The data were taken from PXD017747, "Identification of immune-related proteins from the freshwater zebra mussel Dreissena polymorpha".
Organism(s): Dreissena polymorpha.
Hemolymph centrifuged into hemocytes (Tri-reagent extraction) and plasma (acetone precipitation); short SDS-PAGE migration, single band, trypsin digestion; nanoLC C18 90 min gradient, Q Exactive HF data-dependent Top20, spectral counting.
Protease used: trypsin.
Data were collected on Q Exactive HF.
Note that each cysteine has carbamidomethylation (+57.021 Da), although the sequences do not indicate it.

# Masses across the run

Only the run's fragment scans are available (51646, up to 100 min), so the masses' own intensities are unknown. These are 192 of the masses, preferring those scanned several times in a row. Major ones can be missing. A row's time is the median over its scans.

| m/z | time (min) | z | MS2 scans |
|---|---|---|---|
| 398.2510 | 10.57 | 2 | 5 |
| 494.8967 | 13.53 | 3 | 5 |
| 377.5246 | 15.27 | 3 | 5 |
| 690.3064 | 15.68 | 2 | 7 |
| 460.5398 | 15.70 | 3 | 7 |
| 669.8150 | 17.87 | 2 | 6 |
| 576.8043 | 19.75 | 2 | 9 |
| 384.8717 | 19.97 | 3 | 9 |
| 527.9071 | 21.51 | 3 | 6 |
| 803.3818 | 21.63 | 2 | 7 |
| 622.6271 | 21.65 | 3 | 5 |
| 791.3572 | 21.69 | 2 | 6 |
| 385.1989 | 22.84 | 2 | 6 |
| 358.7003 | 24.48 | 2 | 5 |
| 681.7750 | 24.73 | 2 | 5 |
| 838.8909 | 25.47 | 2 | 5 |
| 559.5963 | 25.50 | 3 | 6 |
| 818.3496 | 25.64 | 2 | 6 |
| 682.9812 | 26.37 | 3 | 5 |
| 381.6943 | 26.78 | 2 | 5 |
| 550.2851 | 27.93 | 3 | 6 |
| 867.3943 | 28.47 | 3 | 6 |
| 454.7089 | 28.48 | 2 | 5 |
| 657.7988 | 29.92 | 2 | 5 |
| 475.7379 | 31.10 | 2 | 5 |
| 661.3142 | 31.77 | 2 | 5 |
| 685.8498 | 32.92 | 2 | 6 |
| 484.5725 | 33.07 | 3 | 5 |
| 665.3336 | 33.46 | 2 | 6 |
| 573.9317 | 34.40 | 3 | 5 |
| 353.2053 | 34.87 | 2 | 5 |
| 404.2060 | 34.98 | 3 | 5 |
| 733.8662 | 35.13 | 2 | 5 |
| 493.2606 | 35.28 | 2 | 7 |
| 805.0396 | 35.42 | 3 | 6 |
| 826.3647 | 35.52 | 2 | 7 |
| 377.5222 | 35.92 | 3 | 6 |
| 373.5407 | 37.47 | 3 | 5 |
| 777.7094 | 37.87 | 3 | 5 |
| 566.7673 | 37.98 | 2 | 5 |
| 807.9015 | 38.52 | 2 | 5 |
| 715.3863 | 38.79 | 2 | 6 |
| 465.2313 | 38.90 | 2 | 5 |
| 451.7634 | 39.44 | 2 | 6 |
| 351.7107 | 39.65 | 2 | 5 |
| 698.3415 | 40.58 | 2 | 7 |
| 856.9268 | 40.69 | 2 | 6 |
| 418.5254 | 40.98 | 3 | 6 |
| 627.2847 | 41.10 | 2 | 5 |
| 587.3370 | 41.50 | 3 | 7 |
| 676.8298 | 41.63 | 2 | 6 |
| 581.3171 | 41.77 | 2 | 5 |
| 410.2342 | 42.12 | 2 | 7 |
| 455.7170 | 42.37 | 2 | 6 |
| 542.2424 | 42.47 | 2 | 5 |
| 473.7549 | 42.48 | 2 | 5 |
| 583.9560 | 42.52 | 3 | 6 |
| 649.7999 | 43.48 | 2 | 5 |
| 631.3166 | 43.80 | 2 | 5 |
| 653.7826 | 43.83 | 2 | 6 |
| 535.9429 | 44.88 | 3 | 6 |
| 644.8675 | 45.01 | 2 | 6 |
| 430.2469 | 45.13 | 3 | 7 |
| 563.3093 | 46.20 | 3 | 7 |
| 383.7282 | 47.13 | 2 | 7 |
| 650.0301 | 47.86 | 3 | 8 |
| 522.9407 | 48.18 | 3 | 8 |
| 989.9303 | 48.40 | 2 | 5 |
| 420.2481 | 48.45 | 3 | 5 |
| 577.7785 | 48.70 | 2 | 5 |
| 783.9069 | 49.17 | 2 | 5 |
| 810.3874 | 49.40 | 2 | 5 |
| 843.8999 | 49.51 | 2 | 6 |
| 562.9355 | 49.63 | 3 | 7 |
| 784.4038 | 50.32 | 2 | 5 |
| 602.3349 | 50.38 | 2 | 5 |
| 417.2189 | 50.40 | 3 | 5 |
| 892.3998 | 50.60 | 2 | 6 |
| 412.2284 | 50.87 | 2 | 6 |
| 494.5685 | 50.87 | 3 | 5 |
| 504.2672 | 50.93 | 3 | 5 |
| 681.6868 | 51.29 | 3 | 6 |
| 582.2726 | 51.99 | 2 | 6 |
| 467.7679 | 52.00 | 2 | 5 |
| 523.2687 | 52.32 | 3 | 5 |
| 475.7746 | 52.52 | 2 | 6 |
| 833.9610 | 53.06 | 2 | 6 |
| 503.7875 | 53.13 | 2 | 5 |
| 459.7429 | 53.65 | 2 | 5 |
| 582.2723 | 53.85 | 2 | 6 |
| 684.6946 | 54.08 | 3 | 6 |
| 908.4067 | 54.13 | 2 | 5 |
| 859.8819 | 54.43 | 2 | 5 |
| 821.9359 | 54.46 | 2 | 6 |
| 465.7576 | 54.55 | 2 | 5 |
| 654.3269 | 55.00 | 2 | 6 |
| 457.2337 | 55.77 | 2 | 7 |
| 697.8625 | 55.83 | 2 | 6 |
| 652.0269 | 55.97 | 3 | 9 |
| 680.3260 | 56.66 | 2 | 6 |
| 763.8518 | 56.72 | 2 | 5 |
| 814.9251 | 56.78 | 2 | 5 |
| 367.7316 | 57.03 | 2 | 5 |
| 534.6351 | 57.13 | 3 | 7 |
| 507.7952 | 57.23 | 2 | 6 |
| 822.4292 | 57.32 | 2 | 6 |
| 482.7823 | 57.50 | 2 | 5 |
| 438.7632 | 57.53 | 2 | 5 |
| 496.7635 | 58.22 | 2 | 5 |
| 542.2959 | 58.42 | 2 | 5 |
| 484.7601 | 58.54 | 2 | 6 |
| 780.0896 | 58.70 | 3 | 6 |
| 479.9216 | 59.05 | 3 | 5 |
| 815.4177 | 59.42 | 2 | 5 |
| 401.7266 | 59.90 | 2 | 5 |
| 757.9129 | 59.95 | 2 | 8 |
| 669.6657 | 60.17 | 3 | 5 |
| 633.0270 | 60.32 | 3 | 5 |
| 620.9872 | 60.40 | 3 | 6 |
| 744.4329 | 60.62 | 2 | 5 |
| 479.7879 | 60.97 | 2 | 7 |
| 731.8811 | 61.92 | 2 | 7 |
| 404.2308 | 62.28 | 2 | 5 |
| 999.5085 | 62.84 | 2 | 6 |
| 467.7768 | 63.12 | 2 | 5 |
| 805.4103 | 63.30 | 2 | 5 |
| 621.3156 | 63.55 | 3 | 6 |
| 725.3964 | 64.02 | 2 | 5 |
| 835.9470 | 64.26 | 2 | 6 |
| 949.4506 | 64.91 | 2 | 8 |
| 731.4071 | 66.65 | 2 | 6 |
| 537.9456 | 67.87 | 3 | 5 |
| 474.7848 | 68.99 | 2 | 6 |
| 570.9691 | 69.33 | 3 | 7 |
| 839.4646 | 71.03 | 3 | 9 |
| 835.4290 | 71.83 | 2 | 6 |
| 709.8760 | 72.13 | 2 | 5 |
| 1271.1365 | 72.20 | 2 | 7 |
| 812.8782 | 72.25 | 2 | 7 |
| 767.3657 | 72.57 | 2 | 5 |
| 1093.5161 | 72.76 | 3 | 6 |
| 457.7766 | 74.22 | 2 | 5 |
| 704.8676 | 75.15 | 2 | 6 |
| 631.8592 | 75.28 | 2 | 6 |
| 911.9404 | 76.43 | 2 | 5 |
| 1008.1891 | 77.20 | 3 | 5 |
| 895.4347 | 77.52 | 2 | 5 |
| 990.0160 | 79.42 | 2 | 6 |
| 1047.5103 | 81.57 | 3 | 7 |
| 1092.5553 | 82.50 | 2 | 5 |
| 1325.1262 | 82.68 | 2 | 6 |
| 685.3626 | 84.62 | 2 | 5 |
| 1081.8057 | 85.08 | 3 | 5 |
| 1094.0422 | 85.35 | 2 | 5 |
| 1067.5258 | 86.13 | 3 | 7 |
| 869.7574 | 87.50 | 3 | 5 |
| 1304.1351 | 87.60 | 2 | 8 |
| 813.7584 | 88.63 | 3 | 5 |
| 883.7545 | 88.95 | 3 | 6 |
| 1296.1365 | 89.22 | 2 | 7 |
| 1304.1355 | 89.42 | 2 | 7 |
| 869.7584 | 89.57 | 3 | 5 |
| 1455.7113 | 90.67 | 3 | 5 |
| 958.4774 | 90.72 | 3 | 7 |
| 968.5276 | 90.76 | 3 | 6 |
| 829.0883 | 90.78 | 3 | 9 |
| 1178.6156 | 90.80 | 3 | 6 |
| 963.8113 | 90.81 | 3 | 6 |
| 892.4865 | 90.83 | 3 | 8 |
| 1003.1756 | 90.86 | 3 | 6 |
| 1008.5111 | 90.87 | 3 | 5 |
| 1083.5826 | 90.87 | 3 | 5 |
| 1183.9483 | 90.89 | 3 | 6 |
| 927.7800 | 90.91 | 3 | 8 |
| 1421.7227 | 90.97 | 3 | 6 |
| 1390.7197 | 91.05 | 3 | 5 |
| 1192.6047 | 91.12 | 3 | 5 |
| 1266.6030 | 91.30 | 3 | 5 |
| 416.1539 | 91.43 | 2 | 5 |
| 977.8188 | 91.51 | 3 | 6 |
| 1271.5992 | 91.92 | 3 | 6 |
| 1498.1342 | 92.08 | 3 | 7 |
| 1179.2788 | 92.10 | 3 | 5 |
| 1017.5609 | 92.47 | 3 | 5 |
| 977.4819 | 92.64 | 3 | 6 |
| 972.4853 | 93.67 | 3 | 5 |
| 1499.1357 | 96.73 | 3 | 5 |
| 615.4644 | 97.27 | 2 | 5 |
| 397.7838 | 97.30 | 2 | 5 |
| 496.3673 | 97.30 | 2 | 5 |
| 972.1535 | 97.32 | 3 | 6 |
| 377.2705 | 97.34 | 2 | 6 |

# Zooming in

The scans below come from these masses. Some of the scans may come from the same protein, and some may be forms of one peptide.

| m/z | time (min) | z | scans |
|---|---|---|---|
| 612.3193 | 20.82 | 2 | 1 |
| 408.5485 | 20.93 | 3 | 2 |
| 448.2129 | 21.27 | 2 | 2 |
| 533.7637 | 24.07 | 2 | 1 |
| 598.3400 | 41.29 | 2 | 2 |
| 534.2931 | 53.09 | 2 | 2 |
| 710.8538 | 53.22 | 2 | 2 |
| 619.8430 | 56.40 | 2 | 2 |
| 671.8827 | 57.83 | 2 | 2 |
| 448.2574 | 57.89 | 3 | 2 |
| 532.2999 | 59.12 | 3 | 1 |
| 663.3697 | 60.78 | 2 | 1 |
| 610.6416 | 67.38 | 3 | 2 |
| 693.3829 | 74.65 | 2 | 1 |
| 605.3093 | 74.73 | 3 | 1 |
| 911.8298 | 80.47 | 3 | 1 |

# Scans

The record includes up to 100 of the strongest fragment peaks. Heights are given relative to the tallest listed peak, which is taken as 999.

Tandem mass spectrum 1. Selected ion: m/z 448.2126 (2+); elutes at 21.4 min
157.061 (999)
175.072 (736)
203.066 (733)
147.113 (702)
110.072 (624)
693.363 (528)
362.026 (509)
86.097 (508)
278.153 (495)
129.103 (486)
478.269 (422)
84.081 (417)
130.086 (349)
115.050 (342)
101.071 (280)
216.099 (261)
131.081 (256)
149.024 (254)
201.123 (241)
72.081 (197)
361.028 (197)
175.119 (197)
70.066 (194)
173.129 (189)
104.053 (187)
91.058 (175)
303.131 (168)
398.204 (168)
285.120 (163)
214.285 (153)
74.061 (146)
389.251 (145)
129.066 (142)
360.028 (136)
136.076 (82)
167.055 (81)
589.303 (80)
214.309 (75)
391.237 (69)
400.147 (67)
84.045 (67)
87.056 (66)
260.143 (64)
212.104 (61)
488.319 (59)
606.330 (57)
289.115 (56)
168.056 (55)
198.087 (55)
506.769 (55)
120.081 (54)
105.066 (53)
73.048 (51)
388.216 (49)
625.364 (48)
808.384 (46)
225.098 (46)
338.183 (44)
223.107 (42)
Matches:
- SDSQSLMK [0.99]
Source protein: Arginine kinase (DPMN_045310, A0A9D4I1A3)
Ions assigned:
mz,ion
84.045,immonium Q-NH3
84.081,immonium K-NH3
86.097,immonium L/I
101.071,immonium Q
104.053,immonium M
129.103,y1-H2O
130.086,y1-NH3
147.113,y1
175.072,a2
203.066,b2
260.143,y2-H2O
278.153,y2
285.120,SQS-H2O internal
303.131,SQS internal
391.237,y3
400.147,b4-H2O
478.269,y4
589.303,y5-NH3
606.330,y5
693.363,y6
808.384,y7

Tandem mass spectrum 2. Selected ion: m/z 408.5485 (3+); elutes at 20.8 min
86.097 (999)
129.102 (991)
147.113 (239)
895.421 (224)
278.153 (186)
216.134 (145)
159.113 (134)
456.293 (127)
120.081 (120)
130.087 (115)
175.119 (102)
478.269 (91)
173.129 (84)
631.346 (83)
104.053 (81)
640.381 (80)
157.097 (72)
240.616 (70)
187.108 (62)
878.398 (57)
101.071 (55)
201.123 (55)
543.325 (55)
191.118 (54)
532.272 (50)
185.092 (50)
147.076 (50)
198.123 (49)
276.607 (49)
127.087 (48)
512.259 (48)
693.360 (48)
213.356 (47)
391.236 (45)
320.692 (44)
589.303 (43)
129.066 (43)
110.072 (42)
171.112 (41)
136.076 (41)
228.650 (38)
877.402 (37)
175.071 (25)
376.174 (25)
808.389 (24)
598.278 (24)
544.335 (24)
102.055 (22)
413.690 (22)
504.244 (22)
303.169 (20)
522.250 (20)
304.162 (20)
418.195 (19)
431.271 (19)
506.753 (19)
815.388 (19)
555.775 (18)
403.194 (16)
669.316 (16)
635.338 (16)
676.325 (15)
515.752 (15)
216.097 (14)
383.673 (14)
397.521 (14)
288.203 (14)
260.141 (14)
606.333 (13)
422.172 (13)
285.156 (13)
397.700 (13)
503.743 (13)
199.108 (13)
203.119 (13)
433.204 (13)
Against scan 1, this peptide measures about 328.21 Da heavier. Recurring here: that scan's y1, y2, y3, y4, y5, y6 and y7.
Matches:
- ISKSDSQSLMK [0.99]
Source protein: Arginine kinase (DPMN_045310, A0A9D4I1A3)
Ions assigned:
mz,ion
86.097,immonium L/I
101.071,immonium Q
104.053,immonium M
129.102,y1-H2O
130.087,y1-NH3
147.113,y1
173.129,a2
198.123,SK-H2O internal
201.123,b2
216.097,SQ internal
216.134,SK internal
260.141,y2-H2O
278.153,y2
391.236,y3
418.195,SKSD internal
478.269,y4
503.743,y9-NH3 2+
512.259,y9 2+
555.775,y10 2+
589.303,y5-NH3
606.333,y5
676.325,y6-NH3
693.360,y6
808.389,y7
815.388,b8-H2O
877.402,y8-H2O
878.398,y8-NH3
895.421,y8

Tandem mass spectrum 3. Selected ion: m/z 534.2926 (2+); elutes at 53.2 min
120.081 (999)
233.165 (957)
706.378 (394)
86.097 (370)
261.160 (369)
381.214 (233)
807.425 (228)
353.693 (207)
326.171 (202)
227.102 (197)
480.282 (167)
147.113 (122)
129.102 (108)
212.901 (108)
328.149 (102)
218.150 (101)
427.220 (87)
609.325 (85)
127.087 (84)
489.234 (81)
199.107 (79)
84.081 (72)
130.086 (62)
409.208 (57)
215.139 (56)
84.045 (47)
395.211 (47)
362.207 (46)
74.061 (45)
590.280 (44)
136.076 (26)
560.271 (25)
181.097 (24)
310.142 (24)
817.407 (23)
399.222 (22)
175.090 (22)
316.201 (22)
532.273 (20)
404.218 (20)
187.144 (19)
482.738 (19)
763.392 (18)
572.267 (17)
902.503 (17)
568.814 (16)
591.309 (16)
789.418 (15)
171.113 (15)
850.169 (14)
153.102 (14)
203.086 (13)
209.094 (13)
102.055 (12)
Matches:
- FLTPEVYAK [0.99]
Source protein: Arginine kinase (DPMN_045310, A0A9D4I1A3)
Ions assigned:
mz,ion
74.061,immonium T
84.045,immonium E-H2O
84.081,immonium K-NH3
86.097,immonium L/I
102.055,immonium E
120.081,immonium F
129.102,y1-H2O
130.086,y1-NH3
136.076,immonium Y
147.113,y1
171.113,TP-CO internal
181.097,TP-H2O internal
187.144,LT-CO internal
199.107,TP internal
209.094,PE-H2O internal
215.139,LT internal
218.150,y2
227.102,PE internal
233.165,a2
261.160,b2
310.142,TPE-H2O internal
326.171,PEV internal
328.149,TPE internal
353.693,y6 2+
362.207,b3
381.214,y3
395.211,y7-H2O 2+
404.218,y7 2+
427.220,TPEV internal
480.282,y4
489.234,PEVY internal
560.271,PEVYA internal
591.309,y5-H2O
609.325,y5
706.378,y6
789.418,y7-H2O
807.425,y7
902.503,y8-H2O

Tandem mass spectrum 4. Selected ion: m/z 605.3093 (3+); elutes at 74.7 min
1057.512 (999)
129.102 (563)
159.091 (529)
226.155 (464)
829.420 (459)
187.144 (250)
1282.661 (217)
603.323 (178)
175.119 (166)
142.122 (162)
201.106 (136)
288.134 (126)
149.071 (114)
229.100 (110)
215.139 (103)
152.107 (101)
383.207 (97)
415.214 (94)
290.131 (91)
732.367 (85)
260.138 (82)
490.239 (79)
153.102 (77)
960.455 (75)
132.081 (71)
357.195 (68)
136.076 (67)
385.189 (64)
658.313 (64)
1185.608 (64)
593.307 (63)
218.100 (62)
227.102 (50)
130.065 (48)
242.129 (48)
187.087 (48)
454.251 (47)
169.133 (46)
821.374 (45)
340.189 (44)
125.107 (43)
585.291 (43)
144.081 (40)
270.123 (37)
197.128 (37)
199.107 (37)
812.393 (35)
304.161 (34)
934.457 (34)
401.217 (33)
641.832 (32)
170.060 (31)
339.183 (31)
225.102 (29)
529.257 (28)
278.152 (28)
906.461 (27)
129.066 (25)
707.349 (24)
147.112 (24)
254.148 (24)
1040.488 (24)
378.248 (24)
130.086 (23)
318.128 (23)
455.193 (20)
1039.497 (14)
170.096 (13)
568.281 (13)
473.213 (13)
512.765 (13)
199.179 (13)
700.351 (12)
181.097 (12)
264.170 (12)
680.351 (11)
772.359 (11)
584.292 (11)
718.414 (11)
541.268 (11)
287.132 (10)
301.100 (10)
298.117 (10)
Matches:
- LTWMPKPMPELWER [0.99]
Source protein: Arginine kinase (DPMN_045310, A0A9D4I1A3)
Ions assigned:
mz,ion
159.091,immonium W
175.119,y1
187.144,a2
197.128,b2-H2O
199.107,PE-CO internal
201.106,MP-CO internal
215.139,b2
226.155,PK internal
227.102,PE internal
229.100,MP internal
260.138,TW-CO internal
270.123,TW-H2O internal
287.132,y2-NH3
288.134,TW internal
290.131,WM-CO internal
304.161,y2
318.128,WM internal
340.189,PEL internal
357.195,MPK internal
383.207,b3-H2O
401.217,b3
415.214,y6 2+
454.251,MPKP internal
455.193,PMPE internal
473.213,y3-NH3
490.239,y3
529.257,y8 2+
568.281,PMPEL internal
593.307,y9 2+
603.323,y4
641.832,y10 2+
707.349,y11 2+
732.367,y5
812.393,y6-NH3
829.420,y6
960.455,y7
1039.497,y8-H2O
1040.488,y8-NH3
1057.512,y8
1185.608,y9
1282.661,y10

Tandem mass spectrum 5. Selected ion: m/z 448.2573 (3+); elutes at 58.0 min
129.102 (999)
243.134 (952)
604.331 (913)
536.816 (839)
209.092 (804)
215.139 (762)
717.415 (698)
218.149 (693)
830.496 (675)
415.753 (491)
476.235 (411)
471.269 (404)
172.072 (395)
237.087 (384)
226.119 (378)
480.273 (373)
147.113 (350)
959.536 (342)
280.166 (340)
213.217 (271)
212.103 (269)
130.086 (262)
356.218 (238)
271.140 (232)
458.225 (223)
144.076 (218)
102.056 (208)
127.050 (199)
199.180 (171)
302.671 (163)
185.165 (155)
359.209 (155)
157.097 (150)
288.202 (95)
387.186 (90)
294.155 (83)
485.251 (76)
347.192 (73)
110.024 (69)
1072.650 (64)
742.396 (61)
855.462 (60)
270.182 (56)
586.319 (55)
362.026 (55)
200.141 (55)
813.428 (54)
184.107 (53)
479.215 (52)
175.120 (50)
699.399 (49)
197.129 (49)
Matches:
- NGVLEIIKEEAK [0.99]
Source protein: Arginine kinase (DPMN_045310, A0A9D4I1A3)
Ions assigned:
mz,ion
102.056,immonium E
129.102,y1-H2O
130.086,y1-NH3
144.076,a2
147.113,y1
157.097,GV internal
172.072,b2
200.141,y2-H2O
215.139,LE-CO internal
218.149,y2
243.134,LE internal
270.182,GVL internal
271.140,b3
294.155,y5-NH3 2+
302.671,y5 2+
347.192,y3
356.218,LEI internal
359.209,y6 2+
387.186,KEE internal
415.753,y7 2+
458.225,y4-H2O
471.269,y8-H2O 2+
476.235,y4
480.273,y8 2+
536.816,y9 2+
586.319,y5-H2O
604.331,y5
699.399,y6-H2O
717.415,y6
830.496,y7
959.536,y8

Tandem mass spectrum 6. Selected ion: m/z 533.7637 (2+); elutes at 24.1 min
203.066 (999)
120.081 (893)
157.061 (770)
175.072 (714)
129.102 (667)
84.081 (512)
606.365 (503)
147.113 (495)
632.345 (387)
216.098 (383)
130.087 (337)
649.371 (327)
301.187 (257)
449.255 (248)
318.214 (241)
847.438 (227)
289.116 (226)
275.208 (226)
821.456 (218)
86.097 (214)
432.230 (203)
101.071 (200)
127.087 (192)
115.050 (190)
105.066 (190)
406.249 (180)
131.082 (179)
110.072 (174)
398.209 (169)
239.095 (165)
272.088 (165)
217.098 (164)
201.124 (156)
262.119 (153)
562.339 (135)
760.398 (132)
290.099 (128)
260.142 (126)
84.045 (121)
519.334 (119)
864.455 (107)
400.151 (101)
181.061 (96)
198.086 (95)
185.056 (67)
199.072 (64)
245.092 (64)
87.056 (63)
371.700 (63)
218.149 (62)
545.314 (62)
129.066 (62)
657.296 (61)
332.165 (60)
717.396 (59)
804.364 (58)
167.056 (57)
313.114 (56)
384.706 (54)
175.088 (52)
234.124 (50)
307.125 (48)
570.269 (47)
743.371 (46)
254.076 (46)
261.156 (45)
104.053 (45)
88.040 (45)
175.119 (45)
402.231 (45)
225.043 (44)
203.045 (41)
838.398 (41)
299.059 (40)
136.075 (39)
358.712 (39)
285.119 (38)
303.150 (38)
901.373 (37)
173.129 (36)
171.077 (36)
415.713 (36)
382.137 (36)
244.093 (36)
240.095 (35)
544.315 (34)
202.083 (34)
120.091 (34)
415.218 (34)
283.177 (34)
Relative to scan 1, this peptide measures about 171.10 Da heavier. Shared peaks include scan 1's b2 and y1. Moved by the same mass: scan 1's y2 to 449.255 (y3 here), y3 to 562.339 (y4 here), y4 to 649.371 (y5 here), y6 to 864.455 (y7 here).
Matches:
- SDSQSLMK(carb)K [0.90]
Source protein: Arginine kinase (DPMN_045310, A0A9D4I1A3)
Ions assigned:
mz,ion
84.045,immonium Q-NH3
84.081,immonium K-NH3
86.097,immonium L/I
88.040,immonium D
101.071,immonium Q
104.053,immonium M
129.102,y1-H2O
130.087,y1-NH3
147.113,y1
175.072,a2
185.056,b2-H2O
203.066,b2
272.088,b3-H2O
290.099,b3
301.187,y2-NH3
318.214,y2
332.165,SLM internal
400.151,b4-H2O
432.230,y3-NH3
449.255,y3
545.314,y4-NH3
562.339,y4
632.345,y5-NH3
649.371,y5
760.398,y6-NH3
847.438,y7-NH3
864.455,y7

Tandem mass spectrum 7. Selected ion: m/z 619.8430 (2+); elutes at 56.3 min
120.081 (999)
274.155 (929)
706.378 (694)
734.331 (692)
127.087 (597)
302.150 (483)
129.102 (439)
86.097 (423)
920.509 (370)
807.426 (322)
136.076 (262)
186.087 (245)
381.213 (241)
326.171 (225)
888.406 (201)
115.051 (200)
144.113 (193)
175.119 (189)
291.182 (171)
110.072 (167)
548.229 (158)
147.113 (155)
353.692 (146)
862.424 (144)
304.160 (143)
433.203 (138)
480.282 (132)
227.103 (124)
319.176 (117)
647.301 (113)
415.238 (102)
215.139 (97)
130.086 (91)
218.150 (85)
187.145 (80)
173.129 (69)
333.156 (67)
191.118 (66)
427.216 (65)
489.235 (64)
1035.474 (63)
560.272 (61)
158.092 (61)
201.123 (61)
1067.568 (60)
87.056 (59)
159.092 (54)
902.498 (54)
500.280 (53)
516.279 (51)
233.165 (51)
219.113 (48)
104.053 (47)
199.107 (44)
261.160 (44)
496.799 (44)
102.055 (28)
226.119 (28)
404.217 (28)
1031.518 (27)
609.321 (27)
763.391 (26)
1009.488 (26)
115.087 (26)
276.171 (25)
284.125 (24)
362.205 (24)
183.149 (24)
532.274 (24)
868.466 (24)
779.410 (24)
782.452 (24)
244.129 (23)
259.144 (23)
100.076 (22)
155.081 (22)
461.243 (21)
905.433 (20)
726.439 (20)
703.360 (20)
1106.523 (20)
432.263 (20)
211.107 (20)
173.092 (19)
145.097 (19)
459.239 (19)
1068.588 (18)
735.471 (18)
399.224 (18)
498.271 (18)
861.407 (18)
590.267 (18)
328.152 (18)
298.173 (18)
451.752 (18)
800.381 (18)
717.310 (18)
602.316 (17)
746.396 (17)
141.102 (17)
Compared with scan 3, the neutral mass is about 171.10 Da heavier. Shared peaks include scan 3's y2, y3, y4, y5, y6, y6 2+, y7 and y7 2+. Shifted by that mass: that scan's b2 to 432.263 (b3 here).
Matches:
- K(carb)FLTPEVYAK [0.90]
Source protein: Arginine kinase (DPMN_045310, A0A9D4I1A3)
Ions assigned:
mz,ion
86.097,immonium L/I
102.055,immonium E
120.081,immonium F
129.102,y1-H2O
130.086,y1-NH3
136.076,immonium Y
144.113,a1
147.113,y1
187.145,LT-CO internal
199.107,TP internal
201.123,y2-NH3
215.139,LT internal
218.150,y2
227.103,PE internal
233.165,FL-CO internal
261.160,FL internal
291.182,a2
302.150,b2-NH3
319.176,b2
326.171,PEV internal
328.152,TPE internal
353.692,y6 2+
362.205,FLT internal
381.213,y3
404.217,y7 2+
415.238,b3-NH3
427.216,TPEV internal
432.263,b3
451.752,y8-H2O 2+
480.282,y4
489.235,PEVY internal
516.279,b4-NH3
560.272,PEVYA internal
609.321,y5
706.378,y6
807.426,y7
902.498,y8-H2O
920.509,y8
1067.568,y9

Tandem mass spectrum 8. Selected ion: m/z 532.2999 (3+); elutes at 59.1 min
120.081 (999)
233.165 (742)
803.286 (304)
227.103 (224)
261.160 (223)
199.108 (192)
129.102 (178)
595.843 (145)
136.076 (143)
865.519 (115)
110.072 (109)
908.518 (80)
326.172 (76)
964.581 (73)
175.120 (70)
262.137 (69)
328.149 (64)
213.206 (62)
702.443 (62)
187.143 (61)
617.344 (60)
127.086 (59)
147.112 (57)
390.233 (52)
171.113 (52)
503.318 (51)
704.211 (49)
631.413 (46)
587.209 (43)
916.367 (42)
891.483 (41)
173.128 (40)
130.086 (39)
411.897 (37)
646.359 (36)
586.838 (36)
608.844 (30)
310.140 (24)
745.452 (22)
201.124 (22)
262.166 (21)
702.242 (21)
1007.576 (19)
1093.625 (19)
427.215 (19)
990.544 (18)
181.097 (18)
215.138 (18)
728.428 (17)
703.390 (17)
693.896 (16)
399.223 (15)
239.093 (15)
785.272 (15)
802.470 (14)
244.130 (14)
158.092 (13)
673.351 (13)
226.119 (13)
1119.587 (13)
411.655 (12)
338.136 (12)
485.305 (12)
Matches: none found

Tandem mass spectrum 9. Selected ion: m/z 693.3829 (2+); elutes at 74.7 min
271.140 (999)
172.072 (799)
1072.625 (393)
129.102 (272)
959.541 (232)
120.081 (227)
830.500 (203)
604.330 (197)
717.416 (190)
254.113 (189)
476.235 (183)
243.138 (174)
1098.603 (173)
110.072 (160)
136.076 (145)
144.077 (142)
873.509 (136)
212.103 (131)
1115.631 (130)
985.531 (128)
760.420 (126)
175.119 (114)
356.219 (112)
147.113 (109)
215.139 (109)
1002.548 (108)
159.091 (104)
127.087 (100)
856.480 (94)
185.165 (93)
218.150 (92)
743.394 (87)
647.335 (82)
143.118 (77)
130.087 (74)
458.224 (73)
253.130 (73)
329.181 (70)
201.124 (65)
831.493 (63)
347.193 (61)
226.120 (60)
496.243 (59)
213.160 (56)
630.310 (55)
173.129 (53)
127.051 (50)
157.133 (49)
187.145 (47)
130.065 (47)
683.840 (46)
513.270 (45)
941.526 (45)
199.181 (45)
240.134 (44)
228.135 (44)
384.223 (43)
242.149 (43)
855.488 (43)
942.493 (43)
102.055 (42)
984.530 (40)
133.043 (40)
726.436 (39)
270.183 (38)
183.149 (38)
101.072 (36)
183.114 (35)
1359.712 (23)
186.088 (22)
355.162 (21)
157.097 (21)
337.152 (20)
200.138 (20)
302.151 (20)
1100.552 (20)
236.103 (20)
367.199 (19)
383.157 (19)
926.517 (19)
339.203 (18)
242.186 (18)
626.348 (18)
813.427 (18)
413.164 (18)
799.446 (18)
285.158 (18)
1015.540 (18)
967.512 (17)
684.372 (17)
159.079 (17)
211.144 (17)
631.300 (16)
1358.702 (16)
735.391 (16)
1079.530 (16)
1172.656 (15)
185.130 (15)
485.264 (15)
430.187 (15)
Compared with scan 5, the neutral mass is about 43.00 Da heavier. Recurring here: scan 5's b2, b3, y1, y2, y3 and y4. Shifted by that mass: scan 5's y5 to 647.335, y6 to 760.420, y7 to 873.509, y8 to 1002.548.
Matches:
- NGVLEIIK(carb)EEAK [0.90]
Source protein: Arginine kinase (DPMN_045310, A0A9D4I1A3)
Ions assigned:
mz,ion
102.055,immonium E
129.102,y1-H2O
130.087,y1-NH3
144.077,a2
147.113,y1
157.097,GV internal
172.072,b2
185.165,VL-CO internal
200.138,y2-H2O
201.124,y2-NH3
213.160,VL internal
218.150,y2
253.130,b3-H2O
254.113,b3-NH3
270.183,GVL internal
271.140,b3
329.181,y3-H2O
347.193,y3
356.219,LEI internal
367.199,b4-NH3
384.223,b4
458.224,y4-H2O
476.235,y4
496.243,b5-NH3
513.270,b5
626.348,b6
630.310,y5-NH3
647.335,y5
743.394,y6-NH3
760.420,y6
855.488,y7-H2O
856.480,y7-NH3
873.509,y7
984.530,y8-H2O
1002.548,y8
1098.603,y9-NH3
1115.631,y9

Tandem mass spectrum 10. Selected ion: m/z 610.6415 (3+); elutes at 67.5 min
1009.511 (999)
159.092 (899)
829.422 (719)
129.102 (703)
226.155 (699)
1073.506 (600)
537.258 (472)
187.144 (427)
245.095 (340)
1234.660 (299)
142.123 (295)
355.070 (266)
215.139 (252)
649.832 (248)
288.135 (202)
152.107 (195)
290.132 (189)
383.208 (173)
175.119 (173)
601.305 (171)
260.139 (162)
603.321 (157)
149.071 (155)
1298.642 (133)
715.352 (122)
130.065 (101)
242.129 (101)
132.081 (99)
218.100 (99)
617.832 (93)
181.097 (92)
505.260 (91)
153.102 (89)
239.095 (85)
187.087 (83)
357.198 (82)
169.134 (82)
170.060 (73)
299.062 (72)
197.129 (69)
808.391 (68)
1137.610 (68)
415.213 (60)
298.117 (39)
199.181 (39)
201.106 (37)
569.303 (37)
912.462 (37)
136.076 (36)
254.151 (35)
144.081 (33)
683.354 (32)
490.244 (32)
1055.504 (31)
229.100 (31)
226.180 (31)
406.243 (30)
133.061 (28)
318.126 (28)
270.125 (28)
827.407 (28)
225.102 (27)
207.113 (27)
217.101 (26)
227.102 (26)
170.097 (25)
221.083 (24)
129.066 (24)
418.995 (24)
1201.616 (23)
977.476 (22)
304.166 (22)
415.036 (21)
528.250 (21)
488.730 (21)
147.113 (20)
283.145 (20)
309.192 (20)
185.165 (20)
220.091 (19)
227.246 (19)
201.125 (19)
Compared with scan 4, this peptide measures about 16.00 Da heavier. Shared peaks include scan 4's b2, y1, y2, y3, y4, y6 and y6 2+. Moved by the same mass, divided by the ion's charge: that scan's y8 to 1073.506, y8 2+ to 537.258, y9 to 1201.616, y9 2+ to 601.305, y10 2+ to 649.832.
Matches:
- LTWMPKPM(ox)PELWER [0.99]
Source protein: Arginine kinase (DPMN_045310, A0A9D4I1A3)
Ions assigned:
mz,ion
159.092,immonium W
175.119,y1
187.144,a2
197.129,b2-H2O
201.106,MP-CO internal
215.139,b2
217.101,PM(ox)-CO internal
226.155,PK internal
227.102,PE internal
229.100,MP internal
245.095,PM(ox) internal
260.139,TW-CO internal
270.125,TW-H2O internal
288.135,TW internal
290.132,WM-CO internal
304.166,y2
318.126,WM internal
357.198,MPK internal
383.208,b3-H2O
415.213,y6 2+
488.730,y7 2+
490.244,y3
505.260,y8-CH4SO 2+
528.250,y8-H2O 2+
537.258,y8 2+
569.303,y9-CH4SO 2+
601.305,y9 2+
603.321,y4
617.832,y10-CH4SO 2+
649.832,y10 2+
683.354,y11-CH4SO 2+
715.352,y11 2+
808.391,y12 2+
829.422,y6
912.462,y7-CH4SO
1009.511,y8-CH4SO
1055.504,y8-H2O
1073.506,y8
1137.610,y9-CH4SO
1201.616,y9
1234.660,y10-CH4SO

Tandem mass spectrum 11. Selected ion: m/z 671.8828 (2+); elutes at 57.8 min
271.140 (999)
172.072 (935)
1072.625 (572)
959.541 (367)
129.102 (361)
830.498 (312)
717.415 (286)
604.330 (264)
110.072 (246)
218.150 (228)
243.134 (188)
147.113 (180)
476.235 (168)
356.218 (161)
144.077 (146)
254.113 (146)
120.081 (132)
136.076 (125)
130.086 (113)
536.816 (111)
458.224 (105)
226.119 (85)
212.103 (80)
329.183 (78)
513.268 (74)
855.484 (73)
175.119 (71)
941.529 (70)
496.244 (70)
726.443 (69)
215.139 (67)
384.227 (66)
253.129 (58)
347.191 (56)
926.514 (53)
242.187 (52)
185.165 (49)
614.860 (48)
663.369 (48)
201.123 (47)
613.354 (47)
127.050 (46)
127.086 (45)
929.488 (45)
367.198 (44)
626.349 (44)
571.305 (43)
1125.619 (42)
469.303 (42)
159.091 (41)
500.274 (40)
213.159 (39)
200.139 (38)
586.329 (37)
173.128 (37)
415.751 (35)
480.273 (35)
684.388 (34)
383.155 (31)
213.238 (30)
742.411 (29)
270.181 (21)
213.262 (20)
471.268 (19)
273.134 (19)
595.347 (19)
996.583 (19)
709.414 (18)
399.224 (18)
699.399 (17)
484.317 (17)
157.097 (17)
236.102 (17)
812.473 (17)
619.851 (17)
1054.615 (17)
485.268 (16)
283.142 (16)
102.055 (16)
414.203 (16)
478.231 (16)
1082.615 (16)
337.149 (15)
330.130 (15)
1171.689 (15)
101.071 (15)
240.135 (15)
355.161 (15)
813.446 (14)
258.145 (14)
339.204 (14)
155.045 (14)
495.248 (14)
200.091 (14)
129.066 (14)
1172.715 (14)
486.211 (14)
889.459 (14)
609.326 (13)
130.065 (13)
The same neutral mass as scan 5, at another charge and at about the same time. Shared peaks include scan 5's y4, y5, y6, y7, y7 2+, y8, y8 2+ and y9 2+.
Matches:
- NGVLEIIKEEAK [0.99]
Source protein: Arginine kinase (DPMN_045310, A0A9D4I1A3)
Ions assigned:
mz,ion
102.055,immonium E
129.102,y1-H2O
130.086,y1-NH3
144.077,a2
147.113,y1
155.045,b2-NH3
157.097,GV internal
172.072,b2
185.165,VL-CO internal
200.139,y2-H2O
201.123,y2-NH3
213.159,VL internal
215.139,LE-CO internal
218.150,y2
240.135,KE-H2O internal
242.187,IK internal
243.134,LE internal
253.129,b3-H2O
254.113,b3-NH3
258.145,KE internal
270.181,GVL internal
271.140,b3
329.183,y3-H2O
330.130,EEA internal
347.191,y3
356.218,LEI internal
367.198,b4-NH3
384.227,b4
399.224,GVLE internal
415.751,y7 2+
458.224,y4-H2O
469.303,LEII internal
471.268,y8-H2O 2+
476.235,y4
480.273,y8 2+
484.317,EIIK internal
485.268,a5
496.244,b5-NH3
500.274,IKEE internal
513.268,b5
536.816,y9 2+
604.330,y5
609.326,b6-NH3
614.860,y11 2+
626.349,b6
663.369,precursor-NH3 2+
699.399,y6-H2O
717.415,y6
830.498,y7
941.529,y8-H2O
959.541,y8
1054.615,y9-H2O
1072.625,y9
1125.619,b10
1171.689,y10

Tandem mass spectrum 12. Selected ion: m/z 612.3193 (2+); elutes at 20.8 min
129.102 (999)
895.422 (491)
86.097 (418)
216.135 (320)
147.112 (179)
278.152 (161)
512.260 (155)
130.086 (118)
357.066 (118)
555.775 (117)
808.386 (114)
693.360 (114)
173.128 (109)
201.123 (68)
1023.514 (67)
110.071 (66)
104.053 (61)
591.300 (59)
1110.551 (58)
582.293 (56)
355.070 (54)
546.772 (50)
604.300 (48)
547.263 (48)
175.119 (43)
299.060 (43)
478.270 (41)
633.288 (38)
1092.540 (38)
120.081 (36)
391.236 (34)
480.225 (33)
Same neutral mass as scan 2, at another charge and at about the same time. Shared peaks include scan 2's y2, y3, y4, y6, y7, y8, y9 2+ and y10 2+.
Matches:
- ISKSDSQSLMK [0.99]
Source protein: Arginine kinase (DPMN_045310, A0A9D4I1A3)
Ions assigned:
mz,ion
86.097,immonium L/I
104.053,immonium M
129.102,y1-H2O
130.086,y1-NH3
147.112,y1
173.128,a2
201.123,b2
216.135,SK internal
278.152,y2
391.236,y3
478.270,y4
512.260,y9 2+
546.772,y10-H2O 2+
547.263,y10-NH3 2+
555.775,y10 2+
693.360,y6
808.386,y7
895.422,y8
1023.514,y9
1092.540,y10-H2O
1110.551,y10

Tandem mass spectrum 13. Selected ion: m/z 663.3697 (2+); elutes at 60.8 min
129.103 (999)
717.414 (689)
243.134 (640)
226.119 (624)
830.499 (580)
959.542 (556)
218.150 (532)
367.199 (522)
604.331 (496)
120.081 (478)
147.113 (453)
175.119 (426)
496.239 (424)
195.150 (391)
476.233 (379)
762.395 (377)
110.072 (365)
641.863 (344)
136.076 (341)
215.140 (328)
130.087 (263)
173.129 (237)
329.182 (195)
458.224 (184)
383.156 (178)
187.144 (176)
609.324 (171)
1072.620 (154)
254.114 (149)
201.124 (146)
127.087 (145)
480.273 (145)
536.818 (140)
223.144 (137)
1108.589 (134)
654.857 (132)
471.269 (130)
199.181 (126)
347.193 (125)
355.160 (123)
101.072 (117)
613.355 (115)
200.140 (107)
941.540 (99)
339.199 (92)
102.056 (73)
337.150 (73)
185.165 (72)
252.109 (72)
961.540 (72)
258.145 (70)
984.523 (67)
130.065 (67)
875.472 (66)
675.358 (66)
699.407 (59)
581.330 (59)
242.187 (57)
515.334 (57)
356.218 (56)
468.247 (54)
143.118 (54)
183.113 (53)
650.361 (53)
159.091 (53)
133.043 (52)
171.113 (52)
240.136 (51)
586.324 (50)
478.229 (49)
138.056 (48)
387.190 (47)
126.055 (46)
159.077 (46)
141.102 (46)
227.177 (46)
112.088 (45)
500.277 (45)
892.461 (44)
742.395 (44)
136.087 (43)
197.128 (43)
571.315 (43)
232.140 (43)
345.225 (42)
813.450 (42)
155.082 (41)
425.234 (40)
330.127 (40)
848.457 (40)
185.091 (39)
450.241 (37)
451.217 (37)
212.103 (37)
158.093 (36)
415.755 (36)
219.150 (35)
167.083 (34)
Relative to scan 5, the neutral mass is about 17.03 Da lighter. Shared peaks include scan 5's y4, y5, y6, y7, y7 2+, y8, y8 2+ and y9 2+. Shifted by that mass: that scan's b3 to 254.114.
Matches:
- N(-nh3)GVLEIIKEEAK [0.70]
Source protein: Arginine kinase (DPMN_045310, A0A9D4I1A3), if the peptide is right
Ions assigned:
mz,ion
102.056,immonium E
129.103,y1-H2O
130.087,y1-NH3
147.113,y1
199.181,II-CO internal
200.140,y2-H2O
201.124,y2-NH3
215.140,LE-CO internal
218.150,y2
226.119,a3
227.177,II internal
240.136,KE-H2O internal
242.187,IK internal
243.134,LE internal
254.114,b3
258.145,KE internal
329.182,y3-H2O
330.127,EEA internal
347.193,y3
356.218,LEI internal
367.199,b4
387.190,KEE internal
415.755,y7 2+
458.224,y4-H2O
468.247,a5
471.269,y8-H2O 2+
476.233,y4
478.229,b5-H2O
480.273,y8 2+
496.239,b5
536.818,y9 2+
581.330,a6
586.324,y5-H2O
604.331,y5
609.324,b6
654.857,precursor-NH3 2+
699.407,y6-H2O
717.414,y6
830.499,y7
959.542,y8
961.540,b9-H2O
1072.620,y9
1108.589,b10

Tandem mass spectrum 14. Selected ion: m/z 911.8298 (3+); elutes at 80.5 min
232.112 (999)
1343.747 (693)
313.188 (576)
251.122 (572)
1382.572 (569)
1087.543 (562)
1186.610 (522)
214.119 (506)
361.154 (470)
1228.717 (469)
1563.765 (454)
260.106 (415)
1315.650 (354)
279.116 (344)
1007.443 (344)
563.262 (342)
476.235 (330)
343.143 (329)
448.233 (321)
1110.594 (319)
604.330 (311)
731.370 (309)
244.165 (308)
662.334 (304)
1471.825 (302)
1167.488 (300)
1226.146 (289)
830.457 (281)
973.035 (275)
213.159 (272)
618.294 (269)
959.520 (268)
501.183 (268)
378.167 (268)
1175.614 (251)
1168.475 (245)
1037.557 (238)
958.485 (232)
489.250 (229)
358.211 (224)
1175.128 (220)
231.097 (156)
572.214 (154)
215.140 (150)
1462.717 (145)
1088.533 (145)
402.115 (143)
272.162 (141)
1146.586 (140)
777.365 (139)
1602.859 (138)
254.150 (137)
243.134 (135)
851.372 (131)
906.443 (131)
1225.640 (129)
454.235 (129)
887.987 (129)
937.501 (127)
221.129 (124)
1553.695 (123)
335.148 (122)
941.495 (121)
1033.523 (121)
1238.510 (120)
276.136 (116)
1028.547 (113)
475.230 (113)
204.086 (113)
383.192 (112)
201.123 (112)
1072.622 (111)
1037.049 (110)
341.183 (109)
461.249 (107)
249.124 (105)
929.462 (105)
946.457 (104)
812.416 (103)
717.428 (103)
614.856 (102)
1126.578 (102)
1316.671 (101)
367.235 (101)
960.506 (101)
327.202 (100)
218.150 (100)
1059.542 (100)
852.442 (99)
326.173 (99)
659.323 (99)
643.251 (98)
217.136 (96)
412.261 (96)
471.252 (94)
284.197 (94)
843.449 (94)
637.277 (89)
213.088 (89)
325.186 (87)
Relative to scan 11, the neutral mass is about 1390.72 Da heavier. Recurring here: scan 11's y2, y4, y5, y6, y9 and y11 2+.
Matches:
- LGLTEFQAVTAMKN(deam)GVLEIIKEEAK [0.99]
Source protein: Arginine kinase (DPMN_045310, A0A9D4I1A3)
Ions assigned:
mz,ion
201.123,y2-NH3
218.150,y2
254.150,GLT-H2O internal
272.162,GLT internal
284.197,b3
367.235,b4-H2O
378.167,TEF internal
476.235,y4
604.330,y5
614.856,y11 2+
717.428,y6
887.987,b17 2+
937.501,y17 2+
941.495,b9-H2O
959.520,b9
973.035,y18 2+
1028.547,y19-NH3 2+
1037.049,y19 2+
1037.557,y19 2+ 13C
1072.622,y9
1110.594,y20 2+
1175.128,y21 2+
1225.640,y22 2+
1226.146,y22 2+ 13C
1228.717,y11
1343.747,y12
1471.825,y13
1602.859,y14

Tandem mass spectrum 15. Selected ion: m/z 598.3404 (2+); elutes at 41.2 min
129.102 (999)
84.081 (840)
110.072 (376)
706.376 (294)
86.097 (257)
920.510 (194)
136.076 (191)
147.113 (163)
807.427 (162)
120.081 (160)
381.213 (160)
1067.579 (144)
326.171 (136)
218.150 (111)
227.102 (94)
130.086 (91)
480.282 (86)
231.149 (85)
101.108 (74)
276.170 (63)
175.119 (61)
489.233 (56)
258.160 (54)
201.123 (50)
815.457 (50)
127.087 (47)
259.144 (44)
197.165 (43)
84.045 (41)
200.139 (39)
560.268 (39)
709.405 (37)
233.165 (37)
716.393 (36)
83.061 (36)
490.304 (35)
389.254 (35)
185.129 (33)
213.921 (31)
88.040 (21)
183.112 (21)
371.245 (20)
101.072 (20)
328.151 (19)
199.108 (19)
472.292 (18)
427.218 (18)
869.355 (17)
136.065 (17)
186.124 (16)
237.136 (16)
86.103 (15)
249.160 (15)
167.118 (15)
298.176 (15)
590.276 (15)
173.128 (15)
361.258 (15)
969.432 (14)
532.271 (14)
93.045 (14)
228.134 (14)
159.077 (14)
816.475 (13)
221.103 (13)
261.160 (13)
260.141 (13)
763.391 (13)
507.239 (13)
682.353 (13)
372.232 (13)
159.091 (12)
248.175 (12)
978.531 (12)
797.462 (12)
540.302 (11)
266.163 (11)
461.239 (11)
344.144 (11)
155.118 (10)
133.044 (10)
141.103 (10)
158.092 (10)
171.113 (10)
Compared with scan 7, the neutral mass is about 43.01 Da lighter. Shared peaks include scan 7's y1, y2, y3, y4, y6, y7, y8 and y9. Moved by the same mass: scan 7's b2 to 276.170, b3 to 389.254.
Matches:
- KFLTPEVYAK [0.99]
Source protein: Arginine kinase (DPMN_045310, A0A9D4I1A3)
Ions assigned:
mz,ion
84.045,immonium E-H2O
84.081,immonium K-NH3
86.097,immonium L/I
101.108,a1
120.081,immonium F
129.102,y1-H2O
130.086,y1-NH3
136.076,immonium Y
147.113,y1
171.113,TP-CO internal
199.108,TP internal
200.139,y2-H2O
201.123,y2-NH3
218.150,y2
227.102,PE internal
233.165,FL-CO internal
248.175,a2
258.160,b2-H2O
259.144,b2-NH3
261.160,FL internal
276.170,b2
326.171,PEV internal
328.151,TPE internal
361.258,a3
371.245,b3-H2O
372.232,b3-NH3
381.213,y3
389.254,b3
427.218,TPEV internal
472.292,b4-H2O
480.282,y4
489.233,PEVY internal
490.304,b4
560.268,PEVYA internal
706.376,y6
716.393,b6
797.462,b7-H2O
807.427,y7
815.457,b7
920.510,y8
978.531,b8
1067.579,y9

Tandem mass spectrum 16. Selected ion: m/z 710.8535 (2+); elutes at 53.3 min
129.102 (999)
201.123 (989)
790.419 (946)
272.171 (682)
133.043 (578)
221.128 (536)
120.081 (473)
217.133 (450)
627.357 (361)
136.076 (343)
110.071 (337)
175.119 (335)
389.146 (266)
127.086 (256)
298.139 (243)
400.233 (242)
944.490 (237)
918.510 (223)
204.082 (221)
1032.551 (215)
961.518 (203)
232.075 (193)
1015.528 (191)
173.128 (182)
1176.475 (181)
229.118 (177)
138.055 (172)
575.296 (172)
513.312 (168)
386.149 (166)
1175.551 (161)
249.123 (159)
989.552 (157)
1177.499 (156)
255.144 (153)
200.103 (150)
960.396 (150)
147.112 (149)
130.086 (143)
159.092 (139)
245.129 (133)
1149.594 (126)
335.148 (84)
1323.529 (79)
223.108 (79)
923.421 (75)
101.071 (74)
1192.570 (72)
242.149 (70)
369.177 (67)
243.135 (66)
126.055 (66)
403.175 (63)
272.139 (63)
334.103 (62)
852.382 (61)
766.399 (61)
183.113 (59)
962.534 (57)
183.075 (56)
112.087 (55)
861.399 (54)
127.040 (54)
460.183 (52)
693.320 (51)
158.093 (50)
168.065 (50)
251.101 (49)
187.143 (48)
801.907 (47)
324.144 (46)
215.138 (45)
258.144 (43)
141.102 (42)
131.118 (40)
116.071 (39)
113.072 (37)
Matches:
- DICAK(carb)YNLQPR [0.90]
Source protein: Arginine kinase (DPMN_045310, A0A9D4I1A3)
Ions assigned:
mz,ion
101.071,immonium Q
112.087,immonium R-NH3
133.043,immonium C(cam)
136.076,immonium Y
158.093,y1-NH3
175.119,y1
201.123,a2
229.118,b2
232.075,CA internal
242.149,LQ internal
255.144,y2-NH3
272.171,y2
389.146,b3
400.233,y3
403.175,CAK(carb) internal
460.183,b4
513.312,y4
627.357,y5
790.419,y6
944.490,y7-NH3
961.518,y7
1015.528,y8-NH3
1032.551,y8
1175.551,y9-NH3
1192.570,y9

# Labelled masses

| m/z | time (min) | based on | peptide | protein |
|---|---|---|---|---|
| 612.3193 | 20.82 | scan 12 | ISKSDSQSLMK | Arginine kinase (A0A9D4I1A3) |
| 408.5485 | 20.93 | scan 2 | ISKSDSQSLMK | Arginine kinase (A0A9D4I1A3) |
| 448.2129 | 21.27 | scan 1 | SDSQSLMK | Arginine kinase (A0A9D4I1A3) |
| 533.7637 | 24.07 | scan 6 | SDSQSLMK(carb)K | Arginine kinase (A0A9D4I1A3) |
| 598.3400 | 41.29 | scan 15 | KFLTPEVYAK | Arginine kinase (A0A9D4I1A3) |
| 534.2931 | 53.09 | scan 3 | FLTPEVYAK | Arginine kinase (A0A9D4I1A3) |
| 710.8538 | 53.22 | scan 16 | DICAK(carb)YNLQPR | Arginine kinase (A0A9D4I1A3) |
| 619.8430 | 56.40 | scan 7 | K(carb)FLTPEVYAK | Arginine kinase (A0A9D4I1A3) |
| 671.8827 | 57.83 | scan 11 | NGVLEIIKEEAK | Arginine kinase (A0A9D4I1A3) |
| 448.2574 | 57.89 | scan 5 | NGVLEIIKEEAK | Arginine kinase (A0A9D4I1A3) |
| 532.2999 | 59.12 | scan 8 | unknown | - |
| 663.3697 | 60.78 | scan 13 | N(-nh3)GVLEIIKEEAK (uncertain) | Arginine kinase (A0A9D4I1A3), if the peptide is right |
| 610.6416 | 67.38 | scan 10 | LTWMPKPM(ox)PELWER | Arginine kinase (A0A9D4I1A3) |
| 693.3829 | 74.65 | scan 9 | NGVLEIIK(carb)EEAK | Arginine kinase (A0A9D4I1A3) |
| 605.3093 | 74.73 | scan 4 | LTWMPKPMPELWER | Arginine kinase (A0A9D4I1A3) |
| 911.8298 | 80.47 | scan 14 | LGLTEFQAVTAMKN(deam)GVLEIIKEEAK | Arginine kinase (A0A9D4I1A3) |

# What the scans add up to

- Scans 1, 2, 3, 4, 5, 6, 7, 9, 10, 11, 12, 14, 15 and 16: 9 peptides of Arginine kinase (DPMN_045310, A0A9D4I1A3). These scans cover residues 352-362 and 384-443 of its 765 residues. Scan 13 may belong here too.